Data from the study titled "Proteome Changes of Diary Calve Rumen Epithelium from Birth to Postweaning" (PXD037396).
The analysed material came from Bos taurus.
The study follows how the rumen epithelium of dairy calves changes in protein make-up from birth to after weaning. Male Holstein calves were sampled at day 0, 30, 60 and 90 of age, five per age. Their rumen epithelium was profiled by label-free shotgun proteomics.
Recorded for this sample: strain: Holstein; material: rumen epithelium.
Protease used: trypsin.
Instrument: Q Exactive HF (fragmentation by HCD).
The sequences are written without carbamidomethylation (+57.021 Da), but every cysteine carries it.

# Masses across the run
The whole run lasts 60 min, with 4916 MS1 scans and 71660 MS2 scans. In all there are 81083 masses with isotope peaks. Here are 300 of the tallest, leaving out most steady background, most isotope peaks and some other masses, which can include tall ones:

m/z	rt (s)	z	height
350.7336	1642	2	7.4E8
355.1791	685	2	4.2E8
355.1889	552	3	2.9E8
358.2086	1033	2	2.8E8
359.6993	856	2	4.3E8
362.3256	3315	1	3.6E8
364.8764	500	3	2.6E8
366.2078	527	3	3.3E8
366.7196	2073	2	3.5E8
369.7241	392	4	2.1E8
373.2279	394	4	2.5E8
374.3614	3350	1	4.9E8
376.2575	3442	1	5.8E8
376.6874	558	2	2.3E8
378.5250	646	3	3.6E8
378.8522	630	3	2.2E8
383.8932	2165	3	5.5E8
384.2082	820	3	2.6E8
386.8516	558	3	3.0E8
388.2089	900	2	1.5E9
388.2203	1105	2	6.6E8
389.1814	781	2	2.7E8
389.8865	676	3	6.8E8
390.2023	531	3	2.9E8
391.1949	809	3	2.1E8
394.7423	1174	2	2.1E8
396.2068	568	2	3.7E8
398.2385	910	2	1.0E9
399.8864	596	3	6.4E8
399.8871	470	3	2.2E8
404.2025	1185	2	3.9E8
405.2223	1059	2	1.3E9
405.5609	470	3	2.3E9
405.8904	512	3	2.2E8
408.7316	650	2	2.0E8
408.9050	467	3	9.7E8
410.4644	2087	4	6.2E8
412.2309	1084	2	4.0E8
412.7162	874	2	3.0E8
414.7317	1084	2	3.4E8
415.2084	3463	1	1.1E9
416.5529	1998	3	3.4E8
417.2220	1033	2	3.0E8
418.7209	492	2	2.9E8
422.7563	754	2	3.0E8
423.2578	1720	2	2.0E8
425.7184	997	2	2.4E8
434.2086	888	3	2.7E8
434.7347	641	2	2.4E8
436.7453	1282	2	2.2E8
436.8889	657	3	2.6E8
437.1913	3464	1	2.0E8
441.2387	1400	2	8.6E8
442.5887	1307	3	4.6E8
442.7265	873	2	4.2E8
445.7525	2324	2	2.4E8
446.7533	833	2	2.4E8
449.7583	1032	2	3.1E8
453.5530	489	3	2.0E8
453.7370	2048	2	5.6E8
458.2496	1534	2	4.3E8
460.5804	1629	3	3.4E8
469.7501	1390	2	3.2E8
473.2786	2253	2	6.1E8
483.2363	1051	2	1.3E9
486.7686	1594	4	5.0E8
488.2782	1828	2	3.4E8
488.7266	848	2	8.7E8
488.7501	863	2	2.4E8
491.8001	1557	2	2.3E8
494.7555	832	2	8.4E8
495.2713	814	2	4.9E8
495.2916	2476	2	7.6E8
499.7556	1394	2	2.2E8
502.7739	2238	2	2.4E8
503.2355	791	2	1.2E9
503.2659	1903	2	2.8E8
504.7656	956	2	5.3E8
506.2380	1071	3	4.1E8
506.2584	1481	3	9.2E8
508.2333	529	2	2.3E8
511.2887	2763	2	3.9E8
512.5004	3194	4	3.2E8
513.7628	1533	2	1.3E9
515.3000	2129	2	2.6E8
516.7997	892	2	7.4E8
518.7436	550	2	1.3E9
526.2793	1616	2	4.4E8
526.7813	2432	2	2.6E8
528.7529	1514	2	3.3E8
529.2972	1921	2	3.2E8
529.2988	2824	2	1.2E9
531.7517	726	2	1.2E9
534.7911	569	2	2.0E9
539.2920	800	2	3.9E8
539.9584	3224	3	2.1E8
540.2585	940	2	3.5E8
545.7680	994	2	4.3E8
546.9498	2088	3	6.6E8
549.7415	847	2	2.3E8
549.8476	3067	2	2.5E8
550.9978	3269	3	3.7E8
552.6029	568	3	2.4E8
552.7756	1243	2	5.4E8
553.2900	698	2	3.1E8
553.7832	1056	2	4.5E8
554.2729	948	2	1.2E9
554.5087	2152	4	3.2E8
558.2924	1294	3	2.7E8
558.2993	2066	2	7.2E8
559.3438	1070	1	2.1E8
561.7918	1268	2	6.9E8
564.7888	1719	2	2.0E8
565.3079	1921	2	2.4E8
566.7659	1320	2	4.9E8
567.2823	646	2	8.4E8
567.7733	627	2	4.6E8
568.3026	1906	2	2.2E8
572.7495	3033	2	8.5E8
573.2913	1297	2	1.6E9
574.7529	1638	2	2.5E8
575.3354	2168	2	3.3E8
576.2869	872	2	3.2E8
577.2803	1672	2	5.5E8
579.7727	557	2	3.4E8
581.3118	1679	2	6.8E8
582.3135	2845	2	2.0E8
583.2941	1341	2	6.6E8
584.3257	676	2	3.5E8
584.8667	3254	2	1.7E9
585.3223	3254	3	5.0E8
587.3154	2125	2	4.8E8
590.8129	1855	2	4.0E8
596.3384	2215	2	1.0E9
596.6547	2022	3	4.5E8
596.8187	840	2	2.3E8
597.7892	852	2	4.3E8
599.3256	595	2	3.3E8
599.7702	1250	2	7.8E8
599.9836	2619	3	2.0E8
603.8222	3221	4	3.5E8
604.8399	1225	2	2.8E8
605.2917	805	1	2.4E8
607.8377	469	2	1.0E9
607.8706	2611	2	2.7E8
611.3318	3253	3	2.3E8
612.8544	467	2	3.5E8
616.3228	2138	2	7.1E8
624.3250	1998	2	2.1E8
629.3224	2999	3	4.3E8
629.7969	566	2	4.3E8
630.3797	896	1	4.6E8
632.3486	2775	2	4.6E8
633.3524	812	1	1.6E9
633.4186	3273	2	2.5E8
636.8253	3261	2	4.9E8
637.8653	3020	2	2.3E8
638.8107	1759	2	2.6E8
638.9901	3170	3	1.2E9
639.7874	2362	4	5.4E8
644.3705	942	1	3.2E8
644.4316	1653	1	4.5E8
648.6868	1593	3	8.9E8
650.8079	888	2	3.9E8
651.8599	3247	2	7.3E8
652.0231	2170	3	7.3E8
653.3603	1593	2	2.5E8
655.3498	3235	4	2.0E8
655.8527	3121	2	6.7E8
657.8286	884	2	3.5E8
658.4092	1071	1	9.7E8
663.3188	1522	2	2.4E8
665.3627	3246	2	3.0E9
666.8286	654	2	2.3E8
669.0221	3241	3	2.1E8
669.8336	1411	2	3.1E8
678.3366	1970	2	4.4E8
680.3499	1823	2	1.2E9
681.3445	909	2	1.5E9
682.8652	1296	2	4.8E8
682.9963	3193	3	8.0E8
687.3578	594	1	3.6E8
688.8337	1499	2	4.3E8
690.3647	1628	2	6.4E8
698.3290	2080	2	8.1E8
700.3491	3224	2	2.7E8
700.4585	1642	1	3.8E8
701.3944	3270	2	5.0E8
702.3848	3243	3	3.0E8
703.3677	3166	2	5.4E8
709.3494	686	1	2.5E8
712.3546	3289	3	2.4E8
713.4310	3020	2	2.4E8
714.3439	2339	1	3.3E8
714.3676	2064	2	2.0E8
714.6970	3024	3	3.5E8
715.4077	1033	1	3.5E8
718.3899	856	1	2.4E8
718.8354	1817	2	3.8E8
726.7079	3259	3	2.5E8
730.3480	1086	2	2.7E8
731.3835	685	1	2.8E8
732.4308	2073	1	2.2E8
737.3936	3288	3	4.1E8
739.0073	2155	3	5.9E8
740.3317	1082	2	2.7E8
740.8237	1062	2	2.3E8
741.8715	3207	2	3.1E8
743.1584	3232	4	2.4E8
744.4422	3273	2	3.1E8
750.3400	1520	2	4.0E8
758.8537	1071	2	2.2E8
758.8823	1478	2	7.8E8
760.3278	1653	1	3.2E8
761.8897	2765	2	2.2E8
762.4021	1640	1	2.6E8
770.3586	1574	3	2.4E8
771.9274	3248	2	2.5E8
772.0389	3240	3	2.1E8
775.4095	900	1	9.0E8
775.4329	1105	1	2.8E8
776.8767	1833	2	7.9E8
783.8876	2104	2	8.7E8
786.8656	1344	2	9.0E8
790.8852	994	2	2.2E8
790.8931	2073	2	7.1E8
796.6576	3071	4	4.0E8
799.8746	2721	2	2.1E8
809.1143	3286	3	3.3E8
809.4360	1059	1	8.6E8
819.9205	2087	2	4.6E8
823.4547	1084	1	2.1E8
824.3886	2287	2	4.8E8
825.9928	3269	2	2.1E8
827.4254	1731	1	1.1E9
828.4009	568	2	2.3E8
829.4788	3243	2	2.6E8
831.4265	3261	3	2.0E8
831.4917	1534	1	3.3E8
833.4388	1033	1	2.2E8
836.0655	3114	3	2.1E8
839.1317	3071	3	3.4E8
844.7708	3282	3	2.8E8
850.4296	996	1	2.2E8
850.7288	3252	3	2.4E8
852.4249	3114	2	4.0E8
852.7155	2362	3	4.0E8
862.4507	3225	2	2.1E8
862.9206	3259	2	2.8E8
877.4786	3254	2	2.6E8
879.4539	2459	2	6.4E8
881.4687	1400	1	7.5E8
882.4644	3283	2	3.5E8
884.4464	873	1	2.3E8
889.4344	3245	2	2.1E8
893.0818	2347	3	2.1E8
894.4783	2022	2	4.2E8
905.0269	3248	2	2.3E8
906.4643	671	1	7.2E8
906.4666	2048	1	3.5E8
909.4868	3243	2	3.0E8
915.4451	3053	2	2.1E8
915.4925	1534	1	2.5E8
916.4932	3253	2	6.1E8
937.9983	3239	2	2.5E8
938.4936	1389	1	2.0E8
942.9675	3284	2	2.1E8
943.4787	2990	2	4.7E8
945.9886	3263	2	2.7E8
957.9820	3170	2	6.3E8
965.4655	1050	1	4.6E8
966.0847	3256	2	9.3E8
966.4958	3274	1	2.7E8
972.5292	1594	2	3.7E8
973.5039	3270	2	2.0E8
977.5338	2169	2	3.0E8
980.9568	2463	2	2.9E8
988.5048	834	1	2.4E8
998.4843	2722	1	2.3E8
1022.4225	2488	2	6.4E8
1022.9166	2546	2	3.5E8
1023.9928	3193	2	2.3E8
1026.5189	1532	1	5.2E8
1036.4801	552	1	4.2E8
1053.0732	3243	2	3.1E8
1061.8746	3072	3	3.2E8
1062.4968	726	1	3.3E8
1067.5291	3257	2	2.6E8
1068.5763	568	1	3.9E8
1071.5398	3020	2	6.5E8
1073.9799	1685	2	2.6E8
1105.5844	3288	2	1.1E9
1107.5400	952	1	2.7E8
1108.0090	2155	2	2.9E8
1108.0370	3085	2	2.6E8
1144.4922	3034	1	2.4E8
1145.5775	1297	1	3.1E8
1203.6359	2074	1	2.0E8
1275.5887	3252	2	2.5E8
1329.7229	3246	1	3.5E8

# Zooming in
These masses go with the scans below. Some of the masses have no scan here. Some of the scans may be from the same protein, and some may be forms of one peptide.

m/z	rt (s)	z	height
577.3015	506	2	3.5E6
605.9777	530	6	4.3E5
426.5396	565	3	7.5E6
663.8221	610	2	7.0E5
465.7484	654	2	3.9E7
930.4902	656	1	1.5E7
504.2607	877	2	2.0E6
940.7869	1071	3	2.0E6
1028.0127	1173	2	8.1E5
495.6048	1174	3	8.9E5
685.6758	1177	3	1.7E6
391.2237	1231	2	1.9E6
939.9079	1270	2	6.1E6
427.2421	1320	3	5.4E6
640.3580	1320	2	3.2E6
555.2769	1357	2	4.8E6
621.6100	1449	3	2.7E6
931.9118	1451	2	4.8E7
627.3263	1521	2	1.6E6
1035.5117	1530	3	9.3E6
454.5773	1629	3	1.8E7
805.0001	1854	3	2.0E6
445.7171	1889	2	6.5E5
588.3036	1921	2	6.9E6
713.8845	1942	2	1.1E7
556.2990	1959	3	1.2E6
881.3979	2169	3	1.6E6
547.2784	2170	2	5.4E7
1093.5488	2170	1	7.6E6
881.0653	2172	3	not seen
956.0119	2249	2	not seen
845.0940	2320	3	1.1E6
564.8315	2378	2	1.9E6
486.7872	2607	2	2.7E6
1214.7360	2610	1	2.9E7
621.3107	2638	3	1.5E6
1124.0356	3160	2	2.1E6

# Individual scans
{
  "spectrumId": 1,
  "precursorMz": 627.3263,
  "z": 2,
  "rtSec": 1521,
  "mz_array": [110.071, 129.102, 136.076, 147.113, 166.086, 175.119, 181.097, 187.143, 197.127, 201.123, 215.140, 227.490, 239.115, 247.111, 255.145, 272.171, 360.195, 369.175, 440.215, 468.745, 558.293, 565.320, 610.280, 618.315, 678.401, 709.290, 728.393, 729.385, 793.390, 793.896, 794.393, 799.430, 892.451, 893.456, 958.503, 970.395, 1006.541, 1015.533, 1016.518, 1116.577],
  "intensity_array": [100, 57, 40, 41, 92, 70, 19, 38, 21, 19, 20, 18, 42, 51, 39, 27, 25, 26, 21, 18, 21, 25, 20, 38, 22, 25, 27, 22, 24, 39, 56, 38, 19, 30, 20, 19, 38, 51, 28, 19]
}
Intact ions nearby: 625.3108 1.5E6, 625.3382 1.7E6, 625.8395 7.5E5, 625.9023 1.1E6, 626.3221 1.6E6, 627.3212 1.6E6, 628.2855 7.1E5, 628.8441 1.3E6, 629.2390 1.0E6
Peptide call: HTGPGLLSMANR
Probability correct: 0.90
From: E3 SUMO-protein ligase RanBP2 (RANBP2, A0A3Q1LLS4)
Assignments: 175.119 y1, 360.195 y3, 958.503 y9, 1015.533 y10, 1116.577 y11, 239.115 b2, 618.315 p-H2O^2+, 110.071 imm. H

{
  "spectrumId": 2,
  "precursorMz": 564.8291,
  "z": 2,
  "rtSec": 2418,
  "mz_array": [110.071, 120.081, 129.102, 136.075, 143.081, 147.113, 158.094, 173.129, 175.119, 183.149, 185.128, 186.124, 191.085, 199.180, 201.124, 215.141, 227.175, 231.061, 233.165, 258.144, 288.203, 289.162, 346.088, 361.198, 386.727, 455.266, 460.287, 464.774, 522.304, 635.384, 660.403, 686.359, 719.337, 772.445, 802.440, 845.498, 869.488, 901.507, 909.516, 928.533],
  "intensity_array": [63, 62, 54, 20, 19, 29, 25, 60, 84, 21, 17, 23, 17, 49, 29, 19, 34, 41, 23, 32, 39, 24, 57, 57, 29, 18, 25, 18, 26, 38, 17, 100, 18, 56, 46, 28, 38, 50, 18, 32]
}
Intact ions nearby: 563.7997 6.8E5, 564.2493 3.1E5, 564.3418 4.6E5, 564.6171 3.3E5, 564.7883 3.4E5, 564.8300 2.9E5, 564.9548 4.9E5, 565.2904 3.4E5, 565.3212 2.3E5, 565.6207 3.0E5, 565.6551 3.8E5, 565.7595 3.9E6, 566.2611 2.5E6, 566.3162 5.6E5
Peptide call: SLGVHLSFIR
Probability correct: 0.99
From: ADP-ribosylation factor GTPase-activating protein 2 (ARFGAP2, A1L520) (or a close relative)
Assignments: 175.119 y1, 288.203 y2, 522.304 y4, 635.384 y5, 772.445 y6, 386.727 y6^2+, 928.533 y8, 464.774 y8^2+, 201.124 b2, 258.144 b3, 158.094 y1-NH3, 173.129 a2, 110.071 imm. H, 120.081 imm. F

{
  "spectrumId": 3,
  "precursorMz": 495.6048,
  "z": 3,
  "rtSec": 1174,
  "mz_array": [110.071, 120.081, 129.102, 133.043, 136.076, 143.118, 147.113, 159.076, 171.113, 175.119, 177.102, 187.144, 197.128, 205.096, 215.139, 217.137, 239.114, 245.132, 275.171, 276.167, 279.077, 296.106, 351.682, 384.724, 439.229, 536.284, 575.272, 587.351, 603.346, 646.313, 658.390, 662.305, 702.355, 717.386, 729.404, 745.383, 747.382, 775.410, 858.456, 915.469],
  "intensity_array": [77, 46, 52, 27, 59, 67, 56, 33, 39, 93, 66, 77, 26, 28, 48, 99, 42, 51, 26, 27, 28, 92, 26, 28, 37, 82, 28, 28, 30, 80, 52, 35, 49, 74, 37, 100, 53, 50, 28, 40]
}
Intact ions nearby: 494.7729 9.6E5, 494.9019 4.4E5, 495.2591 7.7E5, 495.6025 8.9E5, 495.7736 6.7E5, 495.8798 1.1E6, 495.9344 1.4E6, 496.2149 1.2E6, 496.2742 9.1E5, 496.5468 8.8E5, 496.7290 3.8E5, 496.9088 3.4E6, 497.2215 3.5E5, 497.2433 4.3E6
Peptide call: AVT[-18.0106]HALTATTPYTR
Probability correct: 0.15
Could also be: AVTHALT[-18.0106]ATTPYTR, probability 0.15
From: D-beta-hydroxybutyrate dehydrogenase, mitochondrial (BDH1, Q02337), if the peptide is right
Assignments, assuming the first: 175.119 y1, 276.167 y2, 439.229 y3, 536.284 y4, 171.113 b2, 729.404 b8-H2O, 143.118 a2, 110.071 imm. H, 136.076 imm. Y

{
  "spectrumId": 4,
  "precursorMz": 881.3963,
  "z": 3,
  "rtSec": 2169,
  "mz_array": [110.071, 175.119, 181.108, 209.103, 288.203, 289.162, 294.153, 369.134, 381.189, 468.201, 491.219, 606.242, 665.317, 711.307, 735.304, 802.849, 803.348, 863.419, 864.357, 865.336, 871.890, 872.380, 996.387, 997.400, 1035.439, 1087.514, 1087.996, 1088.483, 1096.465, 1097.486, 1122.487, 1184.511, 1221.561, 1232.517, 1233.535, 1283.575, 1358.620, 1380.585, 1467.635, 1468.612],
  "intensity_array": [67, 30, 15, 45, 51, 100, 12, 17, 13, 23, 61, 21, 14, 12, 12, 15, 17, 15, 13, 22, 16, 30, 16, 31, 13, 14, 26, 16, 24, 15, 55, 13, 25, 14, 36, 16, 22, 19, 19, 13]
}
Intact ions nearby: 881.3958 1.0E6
Peptide call: HACVPVDFEEVHVSSTADEEDIR isolated at M+1
Probability correct: 0.90
From: Isocitrate dehydrogenase [NAD] subunit gamma, mitochondrial (IDH3G, Q58CP0)
Assignments: 175.119 y1, 288.203 y2, 1122.487 y10, 1221.561 y11, 1358.620 y12, 209.103 b2, 369.134 b3, 468.201 b4, 1184.511 b10, 1283.575 b11, 181.108 a2, 110.071 imm. H

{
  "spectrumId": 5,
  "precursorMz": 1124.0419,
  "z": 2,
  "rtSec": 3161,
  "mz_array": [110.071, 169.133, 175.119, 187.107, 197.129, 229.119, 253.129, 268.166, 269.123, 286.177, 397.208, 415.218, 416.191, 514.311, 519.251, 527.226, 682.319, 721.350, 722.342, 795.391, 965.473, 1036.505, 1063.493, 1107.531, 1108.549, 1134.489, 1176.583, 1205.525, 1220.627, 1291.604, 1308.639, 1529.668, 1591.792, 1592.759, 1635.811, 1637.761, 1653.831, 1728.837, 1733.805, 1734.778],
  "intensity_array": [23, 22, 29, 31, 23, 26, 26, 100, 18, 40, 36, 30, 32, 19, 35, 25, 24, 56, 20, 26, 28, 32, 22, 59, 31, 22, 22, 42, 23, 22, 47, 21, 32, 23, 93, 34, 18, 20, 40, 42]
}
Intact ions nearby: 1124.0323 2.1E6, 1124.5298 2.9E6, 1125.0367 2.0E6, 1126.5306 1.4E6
Peptide call: VSVVEPGNFIAATS[+79.9663]LYGGTER
Probability correct: 0.85
Could also be: VSVVEPGNFIAAT[+79.9663]SLYGGTER, probability 0.10
From: D-beta-hydroxybutyrate dehydrogenase, mitochondrial (BDH1, Q02337)
Assignments, assuming the first: 175.119 y1, 519.251 y5, 682.319 y6, 795.391 y7, 1134.489 y10, 1205.525 y11, 1733.805 y16, 187.107 b2, 286.177 b3, 1728.837 b16, 965.473 y9-H3PO4, 1036.505 y10-H3PO4, 1107.531 y11-H3PO4, 1220.627 y12-H3PO4, 1635.811 y16-H3PO4, 268.166 b3-H2O, 229.119 internal VE, 269.123 internal PGN, 415.218 internal SVVE

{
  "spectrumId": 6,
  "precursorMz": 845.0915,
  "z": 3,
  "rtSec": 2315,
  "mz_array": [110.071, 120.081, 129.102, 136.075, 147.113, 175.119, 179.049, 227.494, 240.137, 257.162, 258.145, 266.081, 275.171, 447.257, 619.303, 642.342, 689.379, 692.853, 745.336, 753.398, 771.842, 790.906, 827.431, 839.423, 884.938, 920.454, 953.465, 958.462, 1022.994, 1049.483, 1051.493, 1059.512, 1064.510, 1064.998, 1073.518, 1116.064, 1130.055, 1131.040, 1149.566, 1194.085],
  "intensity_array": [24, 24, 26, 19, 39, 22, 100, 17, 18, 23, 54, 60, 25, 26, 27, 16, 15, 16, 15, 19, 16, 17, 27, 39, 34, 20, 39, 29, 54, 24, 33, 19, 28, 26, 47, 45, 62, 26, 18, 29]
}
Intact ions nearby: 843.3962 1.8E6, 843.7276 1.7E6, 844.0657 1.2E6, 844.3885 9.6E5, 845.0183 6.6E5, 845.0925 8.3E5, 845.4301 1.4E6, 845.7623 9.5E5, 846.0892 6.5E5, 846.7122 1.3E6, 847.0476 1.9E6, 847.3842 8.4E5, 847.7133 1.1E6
Peptide call: AAALRPEEDGAFRPSEAFETLQK
Probability correct: 0.90
From: Cytoskeleton associated protein 4 (CKAP4, F1ME65)
Assignments: 147.113 y1, 275.171 y2, 1149.566 y10, 790.906 y14^2+, 953.465 b9, 692.853 b13^2+, 884.938 b17^2+, 958.462 b18^2+, 1022.994 b19^2+, 1073.518 b20^2+, 1130.055 b21^2+, 1194.085 b22^2+, 129.102 y1-H2O, 257.162 y2-H2O, 258.145 y2-NH3, 753.398 y13-H2O^2+, 1064.510 b11-NH3, 1064.998 b20-NH3^2+, 839.423 p-NH3^3+, 120.081 imm. F

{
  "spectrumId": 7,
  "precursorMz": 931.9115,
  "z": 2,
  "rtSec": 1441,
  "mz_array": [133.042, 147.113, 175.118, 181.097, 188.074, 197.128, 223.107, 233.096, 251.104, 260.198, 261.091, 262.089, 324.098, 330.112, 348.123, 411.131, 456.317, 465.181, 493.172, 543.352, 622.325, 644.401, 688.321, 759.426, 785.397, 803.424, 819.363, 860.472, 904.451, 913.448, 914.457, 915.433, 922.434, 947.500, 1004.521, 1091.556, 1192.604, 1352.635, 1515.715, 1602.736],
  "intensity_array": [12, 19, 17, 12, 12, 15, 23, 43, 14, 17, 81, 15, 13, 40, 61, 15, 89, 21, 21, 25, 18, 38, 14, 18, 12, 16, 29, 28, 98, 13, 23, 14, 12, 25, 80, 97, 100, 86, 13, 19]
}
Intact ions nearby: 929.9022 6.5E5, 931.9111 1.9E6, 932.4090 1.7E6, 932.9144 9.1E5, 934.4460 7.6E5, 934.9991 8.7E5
Peptide call: MESYCTSGSTDTSPVIK
Probability correct: 0.99
From: D-beta-hydroxybutyrate dehydrogenase, mitochondrial (BDH1, Q02337)
Assignments: 147.113 y1, 260.198 y2, 456.317 y4, 543.352 y5, 644.401 y6, 759.426 y7, 860.472 y8, 947.500 y9, 1004.521 y10, 1091.556 y11, 1192.604 y12, 1352.635 y13, 1515.715 y14, 1602.736 y15, 261.091 b2, 348.123 b3, 330.112 b3-H2O, 493.172 b4-H2O, 233.096 a2, 197.128 internal PV, 223.107 internal SY-CO, 251.104 internal SY, 411.131 internal SYC, 133.042 imm. C(cam)

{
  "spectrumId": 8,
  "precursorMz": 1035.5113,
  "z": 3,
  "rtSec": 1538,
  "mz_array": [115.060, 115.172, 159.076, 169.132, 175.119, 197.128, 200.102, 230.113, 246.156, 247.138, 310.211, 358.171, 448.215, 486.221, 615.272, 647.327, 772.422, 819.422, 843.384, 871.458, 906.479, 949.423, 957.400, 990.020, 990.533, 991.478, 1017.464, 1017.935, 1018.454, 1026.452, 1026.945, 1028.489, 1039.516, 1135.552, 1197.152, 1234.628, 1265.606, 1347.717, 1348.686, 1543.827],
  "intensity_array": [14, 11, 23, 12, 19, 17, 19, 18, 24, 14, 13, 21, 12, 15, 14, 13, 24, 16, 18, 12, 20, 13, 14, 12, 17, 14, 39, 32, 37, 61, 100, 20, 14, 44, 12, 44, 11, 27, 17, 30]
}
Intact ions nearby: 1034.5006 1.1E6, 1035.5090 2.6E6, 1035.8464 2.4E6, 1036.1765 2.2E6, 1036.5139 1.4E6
Peptide call: SAAQQELDGKPAS[+79.9663]PTPVIVTSQTANKEEK
Probability correct: 0.80
From: Coatomer subunit beta' (COPB2, P35605), if the peptide is right
Assignments: 647.327 y5, 819.422 y7, 1135.552 y10, 1234.628 y11, 1347.717 y12, 1543.827 y14, 772.422 y14^2+, 871.458 y16^2+, 159.076 b2, 230.113 b3, 358.171 b4, 615.272 b6, 843.384 b8, 1028.489 b10, 990.020 y19-H3PO4^2+, 1265.606 b13-H3PO4, 310.211 internal PVI, 486.221 internal QELD

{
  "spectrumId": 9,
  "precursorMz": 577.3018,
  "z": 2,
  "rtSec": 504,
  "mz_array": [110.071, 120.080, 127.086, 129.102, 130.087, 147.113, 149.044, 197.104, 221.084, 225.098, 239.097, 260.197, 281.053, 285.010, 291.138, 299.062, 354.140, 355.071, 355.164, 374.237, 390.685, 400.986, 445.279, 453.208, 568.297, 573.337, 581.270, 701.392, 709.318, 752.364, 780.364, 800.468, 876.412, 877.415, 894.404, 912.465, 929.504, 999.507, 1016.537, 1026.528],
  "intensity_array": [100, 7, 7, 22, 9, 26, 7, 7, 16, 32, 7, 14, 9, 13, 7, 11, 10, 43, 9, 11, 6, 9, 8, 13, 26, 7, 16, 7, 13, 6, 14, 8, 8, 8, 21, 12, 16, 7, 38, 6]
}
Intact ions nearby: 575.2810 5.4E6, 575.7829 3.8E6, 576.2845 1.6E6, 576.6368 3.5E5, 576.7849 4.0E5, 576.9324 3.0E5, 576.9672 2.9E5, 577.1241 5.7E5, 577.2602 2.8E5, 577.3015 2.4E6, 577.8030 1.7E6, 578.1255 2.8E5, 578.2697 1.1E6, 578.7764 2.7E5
Peptide call: HSEVQQANLK
Probability correct: 0.99
From: Coatomer subunit beta' (COPB2, P35605)
Assignments: 147.113 y1, 260.197 y2, 374.237 y3, 445.279 y4, 573.337 y5, 701.392 y6, 800.468 y7, 929.504 y8, 1016.537 y9, 225.098 b2, 354.140 b3, 453.208 b4, 581.270 b5, 291.138 b5^2+, 709.318 b6, 355.164 b6^2+, 780.364 b7, 390.685 b7^2+, 894.404 b8, 129.102 y1-H2O, 130.087 y1-NH3, 912.465 y8-NH3, 999.507 y9-NH3, 197.104 a2, 752.364 a7, 568.297 p-H2O^2+, 110.071 imm. H

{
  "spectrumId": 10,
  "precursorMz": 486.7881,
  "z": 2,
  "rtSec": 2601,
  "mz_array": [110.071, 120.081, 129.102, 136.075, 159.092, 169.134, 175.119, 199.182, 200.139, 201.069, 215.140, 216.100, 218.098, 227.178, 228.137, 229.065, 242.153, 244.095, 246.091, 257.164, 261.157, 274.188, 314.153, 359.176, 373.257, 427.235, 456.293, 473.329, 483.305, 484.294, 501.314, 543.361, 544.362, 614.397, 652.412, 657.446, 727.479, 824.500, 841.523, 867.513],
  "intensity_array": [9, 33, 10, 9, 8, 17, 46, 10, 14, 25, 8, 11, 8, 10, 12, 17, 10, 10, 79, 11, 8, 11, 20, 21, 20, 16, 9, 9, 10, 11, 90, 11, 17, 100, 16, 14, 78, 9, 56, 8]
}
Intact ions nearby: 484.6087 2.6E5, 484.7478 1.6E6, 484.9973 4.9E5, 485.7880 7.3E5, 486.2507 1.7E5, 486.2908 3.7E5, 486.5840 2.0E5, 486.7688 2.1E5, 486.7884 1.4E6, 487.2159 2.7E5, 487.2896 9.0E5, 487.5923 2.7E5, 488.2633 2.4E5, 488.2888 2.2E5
Peptide call: MNLLQVVR
Probability correct: 0.99
From: NADH dehydrogenase [ubiquinone] 1 beta subcomplex subunit 1 (NDUFB1, Q02378)
Assignments: 175.119 y1, 274.188 y2, 373.257 y3, 501.314 y4, 614.397 y5, 727.479 y6, 841.523 y7, 246.091 b2, 359.176 b3, 257.164 y2-NH3, 483.305 y4-H2O, 484.294 y4-NH3, 824.500 y7-NH3, 229.065 b2-NH3, 218.098 a2, 199.182 internal LL-CO, 227.178 internal LL

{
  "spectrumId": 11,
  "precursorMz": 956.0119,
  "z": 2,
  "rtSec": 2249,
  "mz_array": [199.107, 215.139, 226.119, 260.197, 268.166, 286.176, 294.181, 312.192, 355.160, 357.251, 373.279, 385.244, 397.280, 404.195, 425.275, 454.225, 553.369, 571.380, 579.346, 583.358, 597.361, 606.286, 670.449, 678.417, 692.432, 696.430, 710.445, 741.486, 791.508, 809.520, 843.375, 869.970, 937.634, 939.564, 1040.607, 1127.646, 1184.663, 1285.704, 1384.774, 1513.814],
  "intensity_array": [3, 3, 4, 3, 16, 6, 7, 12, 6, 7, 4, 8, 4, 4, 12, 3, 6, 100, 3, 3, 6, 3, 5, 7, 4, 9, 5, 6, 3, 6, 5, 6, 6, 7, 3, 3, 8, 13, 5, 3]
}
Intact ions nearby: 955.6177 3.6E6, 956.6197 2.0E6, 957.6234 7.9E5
Peptide call: ATPGAEVTGSTPLVVEQVR
Probability correct: 0.90
From: Leucine rich repeat containing 47 (LRRC47, A0AAA9TA93)
Assignments: 939.564 y8, 1040.607 y9, 1127.646 y10, 1184.663 y11, 1285.704 y12, 1384.774 y13, 1513.814 y14, 869.970 y17^2+

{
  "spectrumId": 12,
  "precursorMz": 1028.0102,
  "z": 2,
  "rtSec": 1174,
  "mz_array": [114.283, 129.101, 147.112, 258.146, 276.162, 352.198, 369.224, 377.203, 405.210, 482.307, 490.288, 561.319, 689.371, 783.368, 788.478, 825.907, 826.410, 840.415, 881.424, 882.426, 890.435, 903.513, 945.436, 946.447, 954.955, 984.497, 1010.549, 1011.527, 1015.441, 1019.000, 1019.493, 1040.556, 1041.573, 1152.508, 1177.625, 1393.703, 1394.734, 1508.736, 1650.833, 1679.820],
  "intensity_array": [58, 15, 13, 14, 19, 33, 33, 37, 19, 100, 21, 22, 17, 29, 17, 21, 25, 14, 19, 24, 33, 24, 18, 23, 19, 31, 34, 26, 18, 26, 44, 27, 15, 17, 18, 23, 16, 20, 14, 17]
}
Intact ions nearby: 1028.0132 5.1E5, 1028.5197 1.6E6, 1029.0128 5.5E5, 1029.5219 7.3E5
Peptide call: FKEAADSEHHTLQALTEK
Probability correct: 0.99
From: Cytoskeleton associated protein 4 (CKAP4, F1ME65)
Assignments: 147.112 y1, 377.203 y3, 490.288 y4, 561.319 y5, 689.371 y6, 903.513 y8, 1040.556 y9, 1177.625 y10, 1393.703 y12, 1508.736 y13, 1650.833 y15, 825.907 y15^2+, 405.210 b3, 1015.441 b9, 1152.508 b10, 783.368 b14^2+, 890.435 b16^2+, 954.955 b17^2+, 129.101 y1-H2O, 258.146 y2-H2O, 881.424 b16-H2O^2+, 946.447 b17-NH3^2+, 1019.000 p-H2O^2+, 1019.493 p-NH3^2+, 352.198 internal HTL, 826.410 y15^2+ iso1

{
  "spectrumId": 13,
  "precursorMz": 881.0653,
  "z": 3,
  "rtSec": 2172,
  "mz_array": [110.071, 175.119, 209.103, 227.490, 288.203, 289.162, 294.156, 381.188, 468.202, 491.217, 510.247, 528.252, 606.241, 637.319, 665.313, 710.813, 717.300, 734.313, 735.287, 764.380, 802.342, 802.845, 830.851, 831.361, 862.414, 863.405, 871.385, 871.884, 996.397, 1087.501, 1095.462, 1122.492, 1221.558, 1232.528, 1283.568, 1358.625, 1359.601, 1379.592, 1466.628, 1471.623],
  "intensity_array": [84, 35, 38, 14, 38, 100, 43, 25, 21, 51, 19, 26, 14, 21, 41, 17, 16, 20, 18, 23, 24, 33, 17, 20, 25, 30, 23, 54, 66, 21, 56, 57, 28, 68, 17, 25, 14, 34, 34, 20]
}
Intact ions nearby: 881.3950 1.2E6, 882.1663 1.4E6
Peptide call: HACVPVDFEEVHVSSTADEEDIR
Probability correct: 0.90
From: Isocitrate dehydrogenase [NAD] subunit gamma, mitochondrial (IDH3G, Q58CP0)
Assignments: 175.119 y1, 288.203 y2, 1122.492 y10, 1221.558 y11, 1358.625 y12, 1087.501 y19^2+, 209.103 b2, 468.202 b4, 1283.568 b11, 710.813 b12^2+, 491.217 internal VDFE, 110.071 imm. H

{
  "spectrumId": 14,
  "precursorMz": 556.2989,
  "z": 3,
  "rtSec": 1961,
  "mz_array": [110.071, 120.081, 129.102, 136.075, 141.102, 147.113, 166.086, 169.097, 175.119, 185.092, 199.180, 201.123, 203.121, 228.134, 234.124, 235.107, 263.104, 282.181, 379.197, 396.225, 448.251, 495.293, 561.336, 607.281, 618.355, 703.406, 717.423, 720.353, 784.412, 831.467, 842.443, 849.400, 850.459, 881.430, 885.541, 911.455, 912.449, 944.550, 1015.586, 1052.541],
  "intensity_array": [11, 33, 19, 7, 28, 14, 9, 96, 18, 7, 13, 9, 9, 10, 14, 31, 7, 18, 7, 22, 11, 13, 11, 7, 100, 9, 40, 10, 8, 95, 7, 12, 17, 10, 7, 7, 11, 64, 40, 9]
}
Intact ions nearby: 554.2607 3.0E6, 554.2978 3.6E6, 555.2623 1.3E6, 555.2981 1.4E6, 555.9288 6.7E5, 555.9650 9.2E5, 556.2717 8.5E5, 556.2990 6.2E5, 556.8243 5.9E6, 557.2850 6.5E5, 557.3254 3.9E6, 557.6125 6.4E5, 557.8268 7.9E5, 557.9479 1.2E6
Peptide call: LLQMQPMQHGEIIK isolated at M+1
Probability correct: 0.45
From: AP-3 complex subunit beta-1 (AP3B1, Q32PG1), if the peptide is right
Assignments: 147.113 y1, 1052.541 y9, 720.353 y12^2+, 842.443 b7, 129.102 y1-H2O, 199.180 a2, 110.071 imm. H

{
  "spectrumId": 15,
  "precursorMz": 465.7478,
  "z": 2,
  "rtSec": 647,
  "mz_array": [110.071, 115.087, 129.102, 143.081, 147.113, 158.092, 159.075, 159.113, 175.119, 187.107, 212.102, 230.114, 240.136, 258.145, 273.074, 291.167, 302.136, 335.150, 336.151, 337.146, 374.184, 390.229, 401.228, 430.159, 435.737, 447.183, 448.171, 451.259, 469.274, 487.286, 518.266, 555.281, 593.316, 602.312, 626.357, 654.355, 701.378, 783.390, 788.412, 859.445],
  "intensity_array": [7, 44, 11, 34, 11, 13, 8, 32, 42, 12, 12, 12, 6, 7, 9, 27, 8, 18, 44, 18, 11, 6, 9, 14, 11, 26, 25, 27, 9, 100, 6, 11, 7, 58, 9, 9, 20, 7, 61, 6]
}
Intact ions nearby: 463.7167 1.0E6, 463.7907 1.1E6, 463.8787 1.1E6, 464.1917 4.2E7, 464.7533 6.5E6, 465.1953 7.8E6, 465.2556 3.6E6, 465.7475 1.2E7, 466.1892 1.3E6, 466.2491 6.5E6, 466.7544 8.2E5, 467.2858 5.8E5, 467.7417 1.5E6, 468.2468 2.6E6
Peptide call: AASVDPVGSK
Probability correct: 0.99
From: D-beta-hydroxybutyrate dehydrogenase, mitochondrial (BDH1, Q02337)
Assignments: 147.113 y1, 291.167 y3, 390.229 y4, 487.286 y5, 602.312 y6, 701.378 y7, 788.412 y8, 859.445 y9, 143.081 b2, 230.114 b3, 129.102 y1-H2O, 469.274 y5-H2O, 212.102 b3-H2O, 115.087 a2, 159.075 internal AS, 159.113 internal SV-CO, 187.107 internal SV, 240.136 internal ASV-H2O, 258.145 internal ASV, 302.136 internal SVD

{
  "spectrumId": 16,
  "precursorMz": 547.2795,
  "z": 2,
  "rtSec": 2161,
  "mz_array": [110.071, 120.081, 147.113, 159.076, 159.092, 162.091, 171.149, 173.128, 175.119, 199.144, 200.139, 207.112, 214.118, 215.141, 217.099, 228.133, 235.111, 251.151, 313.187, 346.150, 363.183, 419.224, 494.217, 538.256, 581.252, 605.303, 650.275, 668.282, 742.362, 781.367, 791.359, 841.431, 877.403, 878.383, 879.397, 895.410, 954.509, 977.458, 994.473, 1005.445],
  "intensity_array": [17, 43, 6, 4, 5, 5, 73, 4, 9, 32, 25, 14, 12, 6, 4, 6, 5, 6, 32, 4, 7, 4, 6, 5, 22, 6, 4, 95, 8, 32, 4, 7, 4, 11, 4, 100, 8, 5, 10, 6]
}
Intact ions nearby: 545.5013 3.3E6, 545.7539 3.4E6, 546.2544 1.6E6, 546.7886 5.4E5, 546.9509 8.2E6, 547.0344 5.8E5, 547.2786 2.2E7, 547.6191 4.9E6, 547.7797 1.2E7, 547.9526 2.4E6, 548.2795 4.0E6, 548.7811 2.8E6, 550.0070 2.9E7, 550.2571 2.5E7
Peptide call: VVNISSMMGR
Probability correct: 0.99
From: D-beta-hydroxybutyrate dehydrogenase, mitochondrial (BDH1, Q02337)
Assignments: 175.119 y1, 363.183 y3, 494.217 y4, 581.252 y5, 668.282 y6, 781.367 y7, 895.410 y8, 994.473 y9, 199.144 b2, 313.187 b3, 346.150 y3-NH3, 650.275 y6-H2O, 877.403 y8-H2O, 878.383 y8-NH3, 977.458 y9-NH3, 171.149 a2, 200.139 internal NI-CO, 214.118 internal VN, 228.133 internal NI
Likely interfering peptide: FSAELHLVHWNSAK, charge 3, m/z 546.95; its peaks: 147.113 y1, 419.224 y4, 605.303 y5, 742.362 y6, 841.431 y7, 954.509 y8

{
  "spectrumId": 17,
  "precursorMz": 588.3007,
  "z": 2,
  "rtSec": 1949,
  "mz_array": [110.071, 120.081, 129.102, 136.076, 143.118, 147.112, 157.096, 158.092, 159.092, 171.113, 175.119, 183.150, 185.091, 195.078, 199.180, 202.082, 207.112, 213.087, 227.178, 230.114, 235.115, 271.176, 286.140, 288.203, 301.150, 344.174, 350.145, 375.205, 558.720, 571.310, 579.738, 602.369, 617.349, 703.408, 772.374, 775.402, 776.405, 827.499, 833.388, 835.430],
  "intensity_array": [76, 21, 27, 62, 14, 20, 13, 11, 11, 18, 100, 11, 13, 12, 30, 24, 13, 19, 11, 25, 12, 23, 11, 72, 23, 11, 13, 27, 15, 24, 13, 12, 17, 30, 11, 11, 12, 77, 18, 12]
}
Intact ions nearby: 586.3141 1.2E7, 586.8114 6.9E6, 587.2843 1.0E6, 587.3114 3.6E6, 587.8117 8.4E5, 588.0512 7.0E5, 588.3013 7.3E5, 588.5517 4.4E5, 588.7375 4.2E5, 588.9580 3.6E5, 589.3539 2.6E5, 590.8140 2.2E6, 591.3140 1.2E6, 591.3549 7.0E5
Peptide call: no peptide assigned

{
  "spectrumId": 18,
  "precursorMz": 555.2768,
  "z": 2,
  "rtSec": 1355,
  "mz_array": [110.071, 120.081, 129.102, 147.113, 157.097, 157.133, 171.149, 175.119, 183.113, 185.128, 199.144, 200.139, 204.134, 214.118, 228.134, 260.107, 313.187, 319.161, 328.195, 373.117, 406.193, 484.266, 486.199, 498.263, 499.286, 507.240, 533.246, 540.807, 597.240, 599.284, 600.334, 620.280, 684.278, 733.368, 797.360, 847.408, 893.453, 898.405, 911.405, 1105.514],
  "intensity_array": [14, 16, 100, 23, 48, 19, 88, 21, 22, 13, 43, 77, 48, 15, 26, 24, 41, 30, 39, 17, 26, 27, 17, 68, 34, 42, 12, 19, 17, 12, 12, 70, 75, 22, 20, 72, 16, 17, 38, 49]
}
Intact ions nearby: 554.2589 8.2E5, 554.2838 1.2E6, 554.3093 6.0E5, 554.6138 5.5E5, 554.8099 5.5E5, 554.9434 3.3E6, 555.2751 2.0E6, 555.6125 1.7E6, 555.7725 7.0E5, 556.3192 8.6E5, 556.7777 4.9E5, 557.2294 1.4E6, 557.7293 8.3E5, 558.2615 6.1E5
Relative to scan 16, the neutral mass is about 15.99 Da heavier. Shared peaks include that scan's b2, b3 and y1. Shifted by that mass: that scan's y6 to 684.278, y7 to 797.360, y8 to 911.405.
Peptide call: VVNISSM[+15.9949]MGR
Probability correct: 0.50
Could also be: VVNISSMM[+15.9949]GR, probability 0.45
From: D-beta-hydroxybutyrate dehydrogenase, mitochondrial (BDH1, Q02337)
Assignments, assuming the first: 175.119 y1, 684.278 y6, 797.360 y7, 911.405 y8, 199.144 b2, 313.187 b3, 600.334 b6, 533.246 y5-CH4SO, 620.280 y6-CH4SO, 733.368 y7-CH4SO, 847.408 y8-CH4SO, 171.149 a2

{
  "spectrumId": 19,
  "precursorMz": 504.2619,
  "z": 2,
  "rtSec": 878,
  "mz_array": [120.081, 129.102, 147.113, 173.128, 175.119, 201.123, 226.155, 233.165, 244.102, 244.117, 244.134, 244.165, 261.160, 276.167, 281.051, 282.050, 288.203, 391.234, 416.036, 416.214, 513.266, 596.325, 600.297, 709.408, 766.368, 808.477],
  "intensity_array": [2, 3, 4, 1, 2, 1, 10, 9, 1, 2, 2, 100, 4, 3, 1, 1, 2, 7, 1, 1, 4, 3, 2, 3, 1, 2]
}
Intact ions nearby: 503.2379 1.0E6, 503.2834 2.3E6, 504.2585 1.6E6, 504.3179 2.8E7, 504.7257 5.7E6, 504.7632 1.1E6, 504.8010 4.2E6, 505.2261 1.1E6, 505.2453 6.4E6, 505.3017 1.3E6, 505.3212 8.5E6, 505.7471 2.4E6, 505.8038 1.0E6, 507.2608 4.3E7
Peptide call: LQEYNVGGK
Probability correct: 0.55
From: Large proline-rich protein BAG6 (BAG6, A0AAA9S5L9), if the peptide is right
Assignments: 147.113 y1, 261.160 y3, 766.368 y7, 129.102 y1-H2O

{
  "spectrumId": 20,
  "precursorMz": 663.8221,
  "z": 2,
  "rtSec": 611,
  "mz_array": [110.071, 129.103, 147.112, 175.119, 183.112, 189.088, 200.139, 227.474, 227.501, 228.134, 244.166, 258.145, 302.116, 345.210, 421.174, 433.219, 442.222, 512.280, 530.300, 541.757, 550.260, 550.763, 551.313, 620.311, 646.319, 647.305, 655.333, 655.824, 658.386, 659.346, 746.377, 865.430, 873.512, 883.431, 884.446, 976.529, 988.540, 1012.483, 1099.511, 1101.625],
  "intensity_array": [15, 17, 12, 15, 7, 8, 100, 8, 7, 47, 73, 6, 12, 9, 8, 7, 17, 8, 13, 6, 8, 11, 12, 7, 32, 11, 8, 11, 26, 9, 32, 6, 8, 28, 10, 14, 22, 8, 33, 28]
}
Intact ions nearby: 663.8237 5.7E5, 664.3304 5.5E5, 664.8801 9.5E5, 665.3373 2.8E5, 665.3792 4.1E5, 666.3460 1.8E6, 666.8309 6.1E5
Peptide call: NLSEHSEQNLR
Probability correct: 0.99
From: TMX4 protein (TMX4, A6H732)
Assignments: 175.119 y1, 530.300 y4, 659.346 y5, 746.377 y6, 883.431 y7, 442.222 y7^2+, 1012.483 y8, 1099.511 y9, 550.260 y9^2+, 228.134 b2, 865.430 y7-H2O, 433.219 y7-H2O^2+, 200.139 a2, 110.071 imm. H

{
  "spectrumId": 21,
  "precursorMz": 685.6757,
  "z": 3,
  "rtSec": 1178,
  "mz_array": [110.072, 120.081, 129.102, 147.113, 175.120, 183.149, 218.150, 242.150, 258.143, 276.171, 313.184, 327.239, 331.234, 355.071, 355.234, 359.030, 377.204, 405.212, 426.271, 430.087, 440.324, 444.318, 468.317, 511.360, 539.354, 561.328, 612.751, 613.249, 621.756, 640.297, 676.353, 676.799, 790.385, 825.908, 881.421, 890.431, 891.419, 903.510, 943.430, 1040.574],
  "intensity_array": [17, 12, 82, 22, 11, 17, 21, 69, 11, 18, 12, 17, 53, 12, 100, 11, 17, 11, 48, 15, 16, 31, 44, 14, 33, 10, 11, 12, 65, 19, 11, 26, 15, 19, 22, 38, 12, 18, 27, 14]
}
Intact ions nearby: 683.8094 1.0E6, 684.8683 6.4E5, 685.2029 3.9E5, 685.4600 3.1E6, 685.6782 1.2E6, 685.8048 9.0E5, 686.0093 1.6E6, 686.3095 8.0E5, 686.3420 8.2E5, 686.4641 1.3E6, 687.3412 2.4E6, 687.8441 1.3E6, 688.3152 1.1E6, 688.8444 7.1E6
The same neutral mass as scan 12, in a different charge state and at about the same time. The peaks in common include that scan's b3, b16^2+, y1, y3, y5, y8, y9 and y15^2+.
Peptide call: FKEAADSEHHTLQALTEK
Probability correct: 0.99
From: Cytoskeleton associated protein 4 (CKAP4, F1ME65)
Assignments: 147.113 y1, 377.204 y3, 561.328 y5, 903.510 y8, 1040.574 y9, 790.385 y14^2+, 825.908 y15^2+, 276.171 b2, 405.212 b3, 890.431 b16^2+, 129.102 y1-H2O, 258.143 y2-H2O, 881.421 b16-H2O^2+, 426.271 internal LQAL, 110.072 imm. H, 120.081 imm. F

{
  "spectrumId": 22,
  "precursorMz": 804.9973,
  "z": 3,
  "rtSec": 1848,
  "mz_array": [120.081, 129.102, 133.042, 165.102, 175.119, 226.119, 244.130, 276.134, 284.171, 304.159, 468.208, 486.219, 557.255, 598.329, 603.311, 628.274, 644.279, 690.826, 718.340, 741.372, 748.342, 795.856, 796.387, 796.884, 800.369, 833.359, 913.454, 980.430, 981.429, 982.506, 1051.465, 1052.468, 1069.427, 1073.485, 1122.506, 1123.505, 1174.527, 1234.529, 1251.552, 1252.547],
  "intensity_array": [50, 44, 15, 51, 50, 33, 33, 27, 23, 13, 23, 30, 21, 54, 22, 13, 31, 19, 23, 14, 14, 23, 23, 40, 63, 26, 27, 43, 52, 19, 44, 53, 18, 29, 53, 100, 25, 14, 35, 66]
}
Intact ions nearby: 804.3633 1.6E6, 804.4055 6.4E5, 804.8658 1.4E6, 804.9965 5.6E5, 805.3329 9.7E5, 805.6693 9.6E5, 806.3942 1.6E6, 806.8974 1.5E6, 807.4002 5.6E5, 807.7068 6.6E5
Peptide call: FQGPTCEMCQTCLGVCAEHK
Probability correct: 0.90
From: Integrin beta-1 (ITGB1, P53712)
Assignments: 284.171 y2, 644.279 y5, 800.369 y7, 913.454 y8, 1073.485 y9, 1174.527 y10, 1069.427 y18^2+, 276.134 b2, 129.102 y1-H2O, 120.081 imm. F, 133.042 imm. C(cam)

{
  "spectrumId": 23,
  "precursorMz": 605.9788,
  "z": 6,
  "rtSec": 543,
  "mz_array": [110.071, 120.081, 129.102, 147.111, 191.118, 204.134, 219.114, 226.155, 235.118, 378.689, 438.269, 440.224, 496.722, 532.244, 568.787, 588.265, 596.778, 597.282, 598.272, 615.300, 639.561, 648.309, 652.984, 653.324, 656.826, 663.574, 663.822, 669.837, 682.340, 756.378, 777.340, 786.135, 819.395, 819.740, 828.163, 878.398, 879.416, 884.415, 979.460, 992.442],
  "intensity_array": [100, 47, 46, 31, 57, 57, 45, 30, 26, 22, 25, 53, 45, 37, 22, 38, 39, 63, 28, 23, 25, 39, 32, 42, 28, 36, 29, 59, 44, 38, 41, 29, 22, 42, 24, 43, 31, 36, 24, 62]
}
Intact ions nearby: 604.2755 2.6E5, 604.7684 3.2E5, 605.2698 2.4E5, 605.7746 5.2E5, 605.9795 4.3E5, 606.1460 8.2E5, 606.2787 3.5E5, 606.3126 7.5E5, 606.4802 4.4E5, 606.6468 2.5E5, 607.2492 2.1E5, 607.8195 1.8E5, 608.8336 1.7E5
Peptide call: KPPPAPQQHPPPPAPHPQQQHPPQHPQNQAHGK
Probability correct: 0.60
From: Cytoskeleton associated protein 4 (CKAP4, F1ME65), if the peptide is right
Assignments: 147.111 y1, 204.134 y2, 440.224 y8^2+, 669.837 y12^2+, 652.984 y17^3+, 819.395 y22^3+, 226.155 b2, 129.102 y1-H2O, 110.071 imm. H, 653.324 y17^3+ iso1

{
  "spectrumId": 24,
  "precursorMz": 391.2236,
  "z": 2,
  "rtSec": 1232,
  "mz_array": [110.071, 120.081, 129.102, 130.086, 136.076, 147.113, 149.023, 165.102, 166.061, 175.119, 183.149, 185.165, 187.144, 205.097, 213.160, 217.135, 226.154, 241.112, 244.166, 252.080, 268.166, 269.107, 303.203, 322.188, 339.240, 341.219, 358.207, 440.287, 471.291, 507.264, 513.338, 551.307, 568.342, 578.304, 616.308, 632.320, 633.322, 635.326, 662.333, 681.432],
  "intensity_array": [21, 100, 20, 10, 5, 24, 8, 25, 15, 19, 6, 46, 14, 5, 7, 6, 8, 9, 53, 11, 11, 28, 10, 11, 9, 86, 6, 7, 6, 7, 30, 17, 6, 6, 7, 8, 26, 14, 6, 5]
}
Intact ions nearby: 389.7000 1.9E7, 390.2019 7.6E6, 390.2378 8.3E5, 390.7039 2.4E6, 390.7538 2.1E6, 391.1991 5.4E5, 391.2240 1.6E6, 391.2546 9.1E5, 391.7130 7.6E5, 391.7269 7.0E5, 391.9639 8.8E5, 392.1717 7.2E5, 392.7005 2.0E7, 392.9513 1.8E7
Peptide call: MHPLGVK
Probability correct: 0.80
From: D-beta-hydroxybutyrate dehydrogenase, mitochondrial (BDH1, Q02337), if the peptide is right
Assignments: 147.113 y1, 303.203 y3, 513.338 y5, 269.107 b2, 129.102 y1-H2O, 130.086 y1-NH3, 241.112 a2, 268.166 internal PLG, 110.071 imm. H

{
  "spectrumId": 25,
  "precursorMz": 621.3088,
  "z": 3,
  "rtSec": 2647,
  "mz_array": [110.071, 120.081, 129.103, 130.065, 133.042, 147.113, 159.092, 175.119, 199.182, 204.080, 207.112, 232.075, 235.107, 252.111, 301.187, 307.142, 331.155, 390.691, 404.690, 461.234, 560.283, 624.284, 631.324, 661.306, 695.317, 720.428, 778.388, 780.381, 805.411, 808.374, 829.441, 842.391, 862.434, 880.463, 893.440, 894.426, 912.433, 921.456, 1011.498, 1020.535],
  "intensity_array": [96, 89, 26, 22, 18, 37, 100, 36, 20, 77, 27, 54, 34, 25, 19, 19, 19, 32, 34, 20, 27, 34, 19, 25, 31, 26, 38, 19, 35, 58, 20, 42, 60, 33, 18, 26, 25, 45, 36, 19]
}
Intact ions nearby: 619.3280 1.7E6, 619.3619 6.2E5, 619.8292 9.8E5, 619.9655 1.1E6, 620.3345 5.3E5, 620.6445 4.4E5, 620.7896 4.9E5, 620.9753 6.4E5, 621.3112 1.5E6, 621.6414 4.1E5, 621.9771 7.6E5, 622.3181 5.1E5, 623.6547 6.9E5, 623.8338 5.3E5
Peptide call: HLHSEGFLVFAGCLM[+15.9949]K
Probability correct: 0.90
From: D-beta-hydroxybutyrate dehydrogenase, mitochondrial (BDH1, Q02337)
Assignments: 147.113 y1, 624.284 y5, 695.317 y6, 842.391 y7, 661.306 b6, 331.155 b6^2+, 808.374 b7, 404.690 b7^2+, 921.456 b8, 461.234 b8^2+, 1020.535 b9, 129.103 y1-H2O, 560.283 y5-CH4SO, 631.324 y6-CH4SO, 778.388 y7-CH4SO, 780.381 a7, 110.071 imm. H, 120.081 imm. F, 133.042 imm. C(cam)

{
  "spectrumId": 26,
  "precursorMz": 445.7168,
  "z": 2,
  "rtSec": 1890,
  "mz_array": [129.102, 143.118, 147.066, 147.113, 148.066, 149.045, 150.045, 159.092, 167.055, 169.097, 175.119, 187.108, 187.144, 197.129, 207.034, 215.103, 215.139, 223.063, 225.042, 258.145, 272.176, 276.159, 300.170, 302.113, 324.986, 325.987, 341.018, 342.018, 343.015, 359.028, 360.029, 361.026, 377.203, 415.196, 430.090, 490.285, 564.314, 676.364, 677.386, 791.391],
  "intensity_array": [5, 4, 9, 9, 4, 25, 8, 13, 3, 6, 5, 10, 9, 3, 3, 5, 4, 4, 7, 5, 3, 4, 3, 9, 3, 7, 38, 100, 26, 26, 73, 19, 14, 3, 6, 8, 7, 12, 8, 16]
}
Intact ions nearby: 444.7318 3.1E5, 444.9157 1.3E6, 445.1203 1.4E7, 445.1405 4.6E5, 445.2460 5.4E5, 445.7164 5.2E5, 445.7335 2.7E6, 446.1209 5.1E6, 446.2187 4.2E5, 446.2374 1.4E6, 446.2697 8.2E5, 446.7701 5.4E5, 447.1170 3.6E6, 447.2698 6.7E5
Peptide call: LDWDDVK
Probability correct: 0.45
From: Small ribosomal subunit protein uS5m (MRPS5, Q2KID9), if the peptide is right
Assignments: 147.113 y1, 415.196 b3, 129.102 y1-H2O, 159.092 imm. W

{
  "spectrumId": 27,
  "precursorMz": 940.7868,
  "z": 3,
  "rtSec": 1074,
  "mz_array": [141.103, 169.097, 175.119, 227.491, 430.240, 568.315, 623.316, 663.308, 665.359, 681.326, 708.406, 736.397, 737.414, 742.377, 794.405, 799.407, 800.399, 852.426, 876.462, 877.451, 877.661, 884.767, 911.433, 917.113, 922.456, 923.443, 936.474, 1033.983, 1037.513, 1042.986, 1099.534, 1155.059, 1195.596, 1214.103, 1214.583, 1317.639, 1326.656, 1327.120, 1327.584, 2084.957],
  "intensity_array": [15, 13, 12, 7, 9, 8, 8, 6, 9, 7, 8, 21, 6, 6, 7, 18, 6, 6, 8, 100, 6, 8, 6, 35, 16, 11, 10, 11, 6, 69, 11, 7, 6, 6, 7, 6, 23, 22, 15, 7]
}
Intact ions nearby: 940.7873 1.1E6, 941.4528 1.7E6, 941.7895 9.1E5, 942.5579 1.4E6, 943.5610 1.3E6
Peptide call: APPQTQLPSGASSGTGSTSATHGGGPTPGTR
Probability correct: 0.90
From: Large proline-rich protein BAG6 (BAG6, A0AAA9S5L9)
Assignments: 175.119 y1, 430.240 y4, 742.377 y8, 799.407 y9, 936.474 y10, 1037.513 y11, 1195.596 y13, 2084.957 y24, 1042.986 y24^2+, 1099.534 y25^2+, 1326.656 y29^2+, 917.113 y30^3+, 169.097 b2, 623.316 b6, 736.397 b7, 1033.983 y24-H2O^2+, 1155.059 y26-NH3^2+, 1317.639 y29-H2O^2+, 141.103 a2, 708.406 a7, 665.359 internal PPQTQL

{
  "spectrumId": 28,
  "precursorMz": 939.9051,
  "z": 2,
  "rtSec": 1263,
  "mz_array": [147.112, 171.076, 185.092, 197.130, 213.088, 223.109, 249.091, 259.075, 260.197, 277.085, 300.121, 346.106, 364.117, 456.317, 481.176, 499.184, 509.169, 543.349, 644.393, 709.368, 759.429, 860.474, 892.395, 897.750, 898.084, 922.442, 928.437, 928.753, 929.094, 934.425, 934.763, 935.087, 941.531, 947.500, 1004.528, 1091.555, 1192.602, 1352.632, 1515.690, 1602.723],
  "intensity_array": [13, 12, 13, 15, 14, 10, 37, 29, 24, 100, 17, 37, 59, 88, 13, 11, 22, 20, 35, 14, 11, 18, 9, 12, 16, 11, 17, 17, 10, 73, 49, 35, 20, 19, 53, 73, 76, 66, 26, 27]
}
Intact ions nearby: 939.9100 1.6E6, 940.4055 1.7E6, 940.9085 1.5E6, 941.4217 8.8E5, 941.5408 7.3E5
Relative to scan 7, this peptide measures about 15.99 Da heavier. Recurring here: that scan's y8, y9, y10, y11, y12, y13, y14 and y15. Moved by the same mass: scan 7's b2 to 277.085, b3 to 364.117.
Peptide call: M[+15.9949]ESYCTSGSTDTSPVIK
Probability correct: 0.99
From: D-beta-hydroxybutyrate dehydrogenase, mitochondrial (BDH1, Q02337)
Assignments: 147.112 y1, 260.197 y2, 456.317 y4, 543.349 y5, 644.393 y6, 759.429 y7, 860.474 y8, 947.500 y9, 1004.528 y10, 1091.555 y11, 1192.602 y12, 1352.632 y13, 1515.690 y14, 1602.723 y15, 277.085 b2, 364.117 b3, 213.088 b2-CH4SO, 259.075 b2-H2O, 300.121 b3-CH4SO, 346.106 b3-H2O, 509.169 b4-H2O, 249.091 a2, 185.092 internal SP, 197.130 internal PV

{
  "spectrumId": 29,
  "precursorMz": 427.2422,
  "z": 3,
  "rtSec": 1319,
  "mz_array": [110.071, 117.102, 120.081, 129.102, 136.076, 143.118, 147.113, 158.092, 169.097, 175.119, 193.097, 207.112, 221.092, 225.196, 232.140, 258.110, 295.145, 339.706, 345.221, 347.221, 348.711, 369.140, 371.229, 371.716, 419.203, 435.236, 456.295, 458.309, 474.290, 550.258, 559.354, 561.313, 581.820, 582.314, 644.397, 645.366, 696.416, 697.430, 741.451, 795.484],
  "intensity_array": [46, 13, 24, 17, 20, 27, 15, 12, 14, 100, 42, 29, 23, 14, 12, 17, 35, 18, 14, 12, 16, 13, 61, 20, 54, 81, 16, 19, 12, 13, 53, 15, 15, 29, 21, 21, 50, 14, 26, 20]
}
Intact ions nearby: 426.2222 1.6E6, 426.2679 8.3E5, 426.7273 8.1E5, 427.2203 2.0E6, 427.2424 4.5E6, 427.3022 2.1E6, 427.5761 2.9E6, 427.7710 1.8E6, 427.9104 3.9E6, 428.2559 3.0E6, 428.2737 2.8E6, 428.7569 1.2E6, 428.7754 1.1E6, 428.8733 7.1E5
Peptide call: VQEQVHTLLGR
Probability correct: 0.99
From: Cytoskeleton associated protein 4 (CKAP4, F1ME65)
Assignments: 175.119 y1, 232.140 y2, 345.221 y3, 458.309 y4, 559.354 y5, 696.416 y6, 348.711 y6^2+, 795.484 y7, 158.092 y1-NH3, 339.706 y6-H2O^2+, 581.820 y10-H2O^2+, 582.314 y10-NH3^2+, 110.071 imm. H

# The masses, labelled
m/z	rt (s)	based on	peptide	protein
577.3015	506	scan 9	HSEVQQANLK	COPB2
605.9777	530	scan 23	KPPPAPQQHPPPPAPHPQQQHPPQHPQNQAHGK (uncertain)	CKAP4, if the peptide is right
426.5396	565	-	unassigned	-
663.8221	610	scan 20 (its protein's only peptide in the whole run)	NLSEHSEQNLR	TMX4 (rests on one peptide)
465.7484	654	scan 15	AASVDPVGSK	BDH1
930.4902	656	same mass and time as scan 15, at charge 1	AASVDPVGSK	BDH1
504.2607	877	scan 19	LQEYNVGGK (uncertain)	BAG6, if the peptide is right
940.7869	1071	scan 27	APPQTQLPSGASSGTGSTSATHGGGPTPGTR	BAG6
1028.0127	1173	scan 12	FKEAADSEHHTLQALTEK	CKAP4
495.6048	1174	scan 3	AVT[-18.0106]HALTATTPYTR (only a guess)	BDH1, if the peptide is right
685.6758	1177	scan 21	FKEAADSEHHTLQALTEK	CKAP4
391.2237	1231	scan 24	MHPLGVK (uncertain)	BDH1, if the peptide is right
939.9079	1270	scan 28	M[+15.9949]ESYCTSGSTDTSPVIK	BDH1
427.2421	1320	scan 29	VQEQVHTLLGR	CKAP4
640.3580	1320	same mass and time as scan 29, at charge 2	VQEQVHTLLGR	CKAP4
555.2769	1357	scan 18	VVNISSM[+15.9949]MGR (site uncertain)	BDH1
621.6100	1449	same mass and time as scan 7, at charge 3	MESYCTSGSTDTSPVIK	BDH1
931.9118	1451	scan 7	MESYCTSGSTDTSPVIK	BDH1
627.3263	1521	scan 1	HTGPGLLSMANR	RANBP2
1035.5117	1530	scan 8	SAAQQELDGKPAS[+79.9663]PTPVIVTSQTANKEEK (uncertain)	COPB2, if the peptide is right
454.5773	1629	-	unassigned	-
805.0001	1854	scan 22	FQGPTCEMCQTCLGVCAEHK	ITGB1
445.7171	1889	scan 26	LDWDDVK (only a guess)	MRPS5, if the peptide is right
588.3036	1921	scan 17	unassigned	-
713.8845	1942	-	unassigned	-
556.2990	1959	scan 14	LLQMQPMQHGEIIK isolated at M+1 (only a guess)	AP3B1, if the peptide is right
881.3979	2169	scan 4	HACVPVDFEEVHVSSTADEEDIR isolated at M+1	IDH3G
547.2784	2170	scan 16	VVNISSMMGR	BDH1
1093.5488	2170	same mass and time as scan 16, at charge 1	VVNISSMMGR	BDH1
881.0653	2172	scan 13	HACVPVDFEEVHVSSTADEEDIR	IDH3G
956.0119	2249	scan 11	ATPGAEVTGSTPLVVEQVR	LRRC47
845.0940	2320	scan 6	AAALRPEEDGAFRPSEAFETLQK	CKAP4
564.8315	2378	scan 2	SLGVHLSFIR	ARFGAP2 (or a close relative)
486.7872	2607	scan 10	MNLLQVVR	NDUFB1
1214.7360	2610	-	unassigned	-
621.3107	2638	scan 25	HLHSEGFLVFAGCLM[+15.9949]K	BDH1
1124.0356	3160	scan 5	VSVVEPGNFIAATS[+79.9663]LYGGTER (site uncertain)	BDH1

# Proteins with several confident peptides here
- Scans 5, 7, 15, 16, 18, 25 and 28: 5 peptides of D-beta-hydroxybutyrate dehydrogenase, mitochondrial (BDH1, Q02337). These scans cover residues 47-56, 74-89, 190-199, 233-253 and 285-301 of its 344 residues. Scans 3 and 24 may belong here too.
- Scans 6, 12, 21 and 29: 3 peptides of Cytoskeleton associated protein 4 (CKAP4, F1ME65). These scans cover residues 328-345, 372-394 and 496-506 of its 589 residues. Scan 23 may belong here too.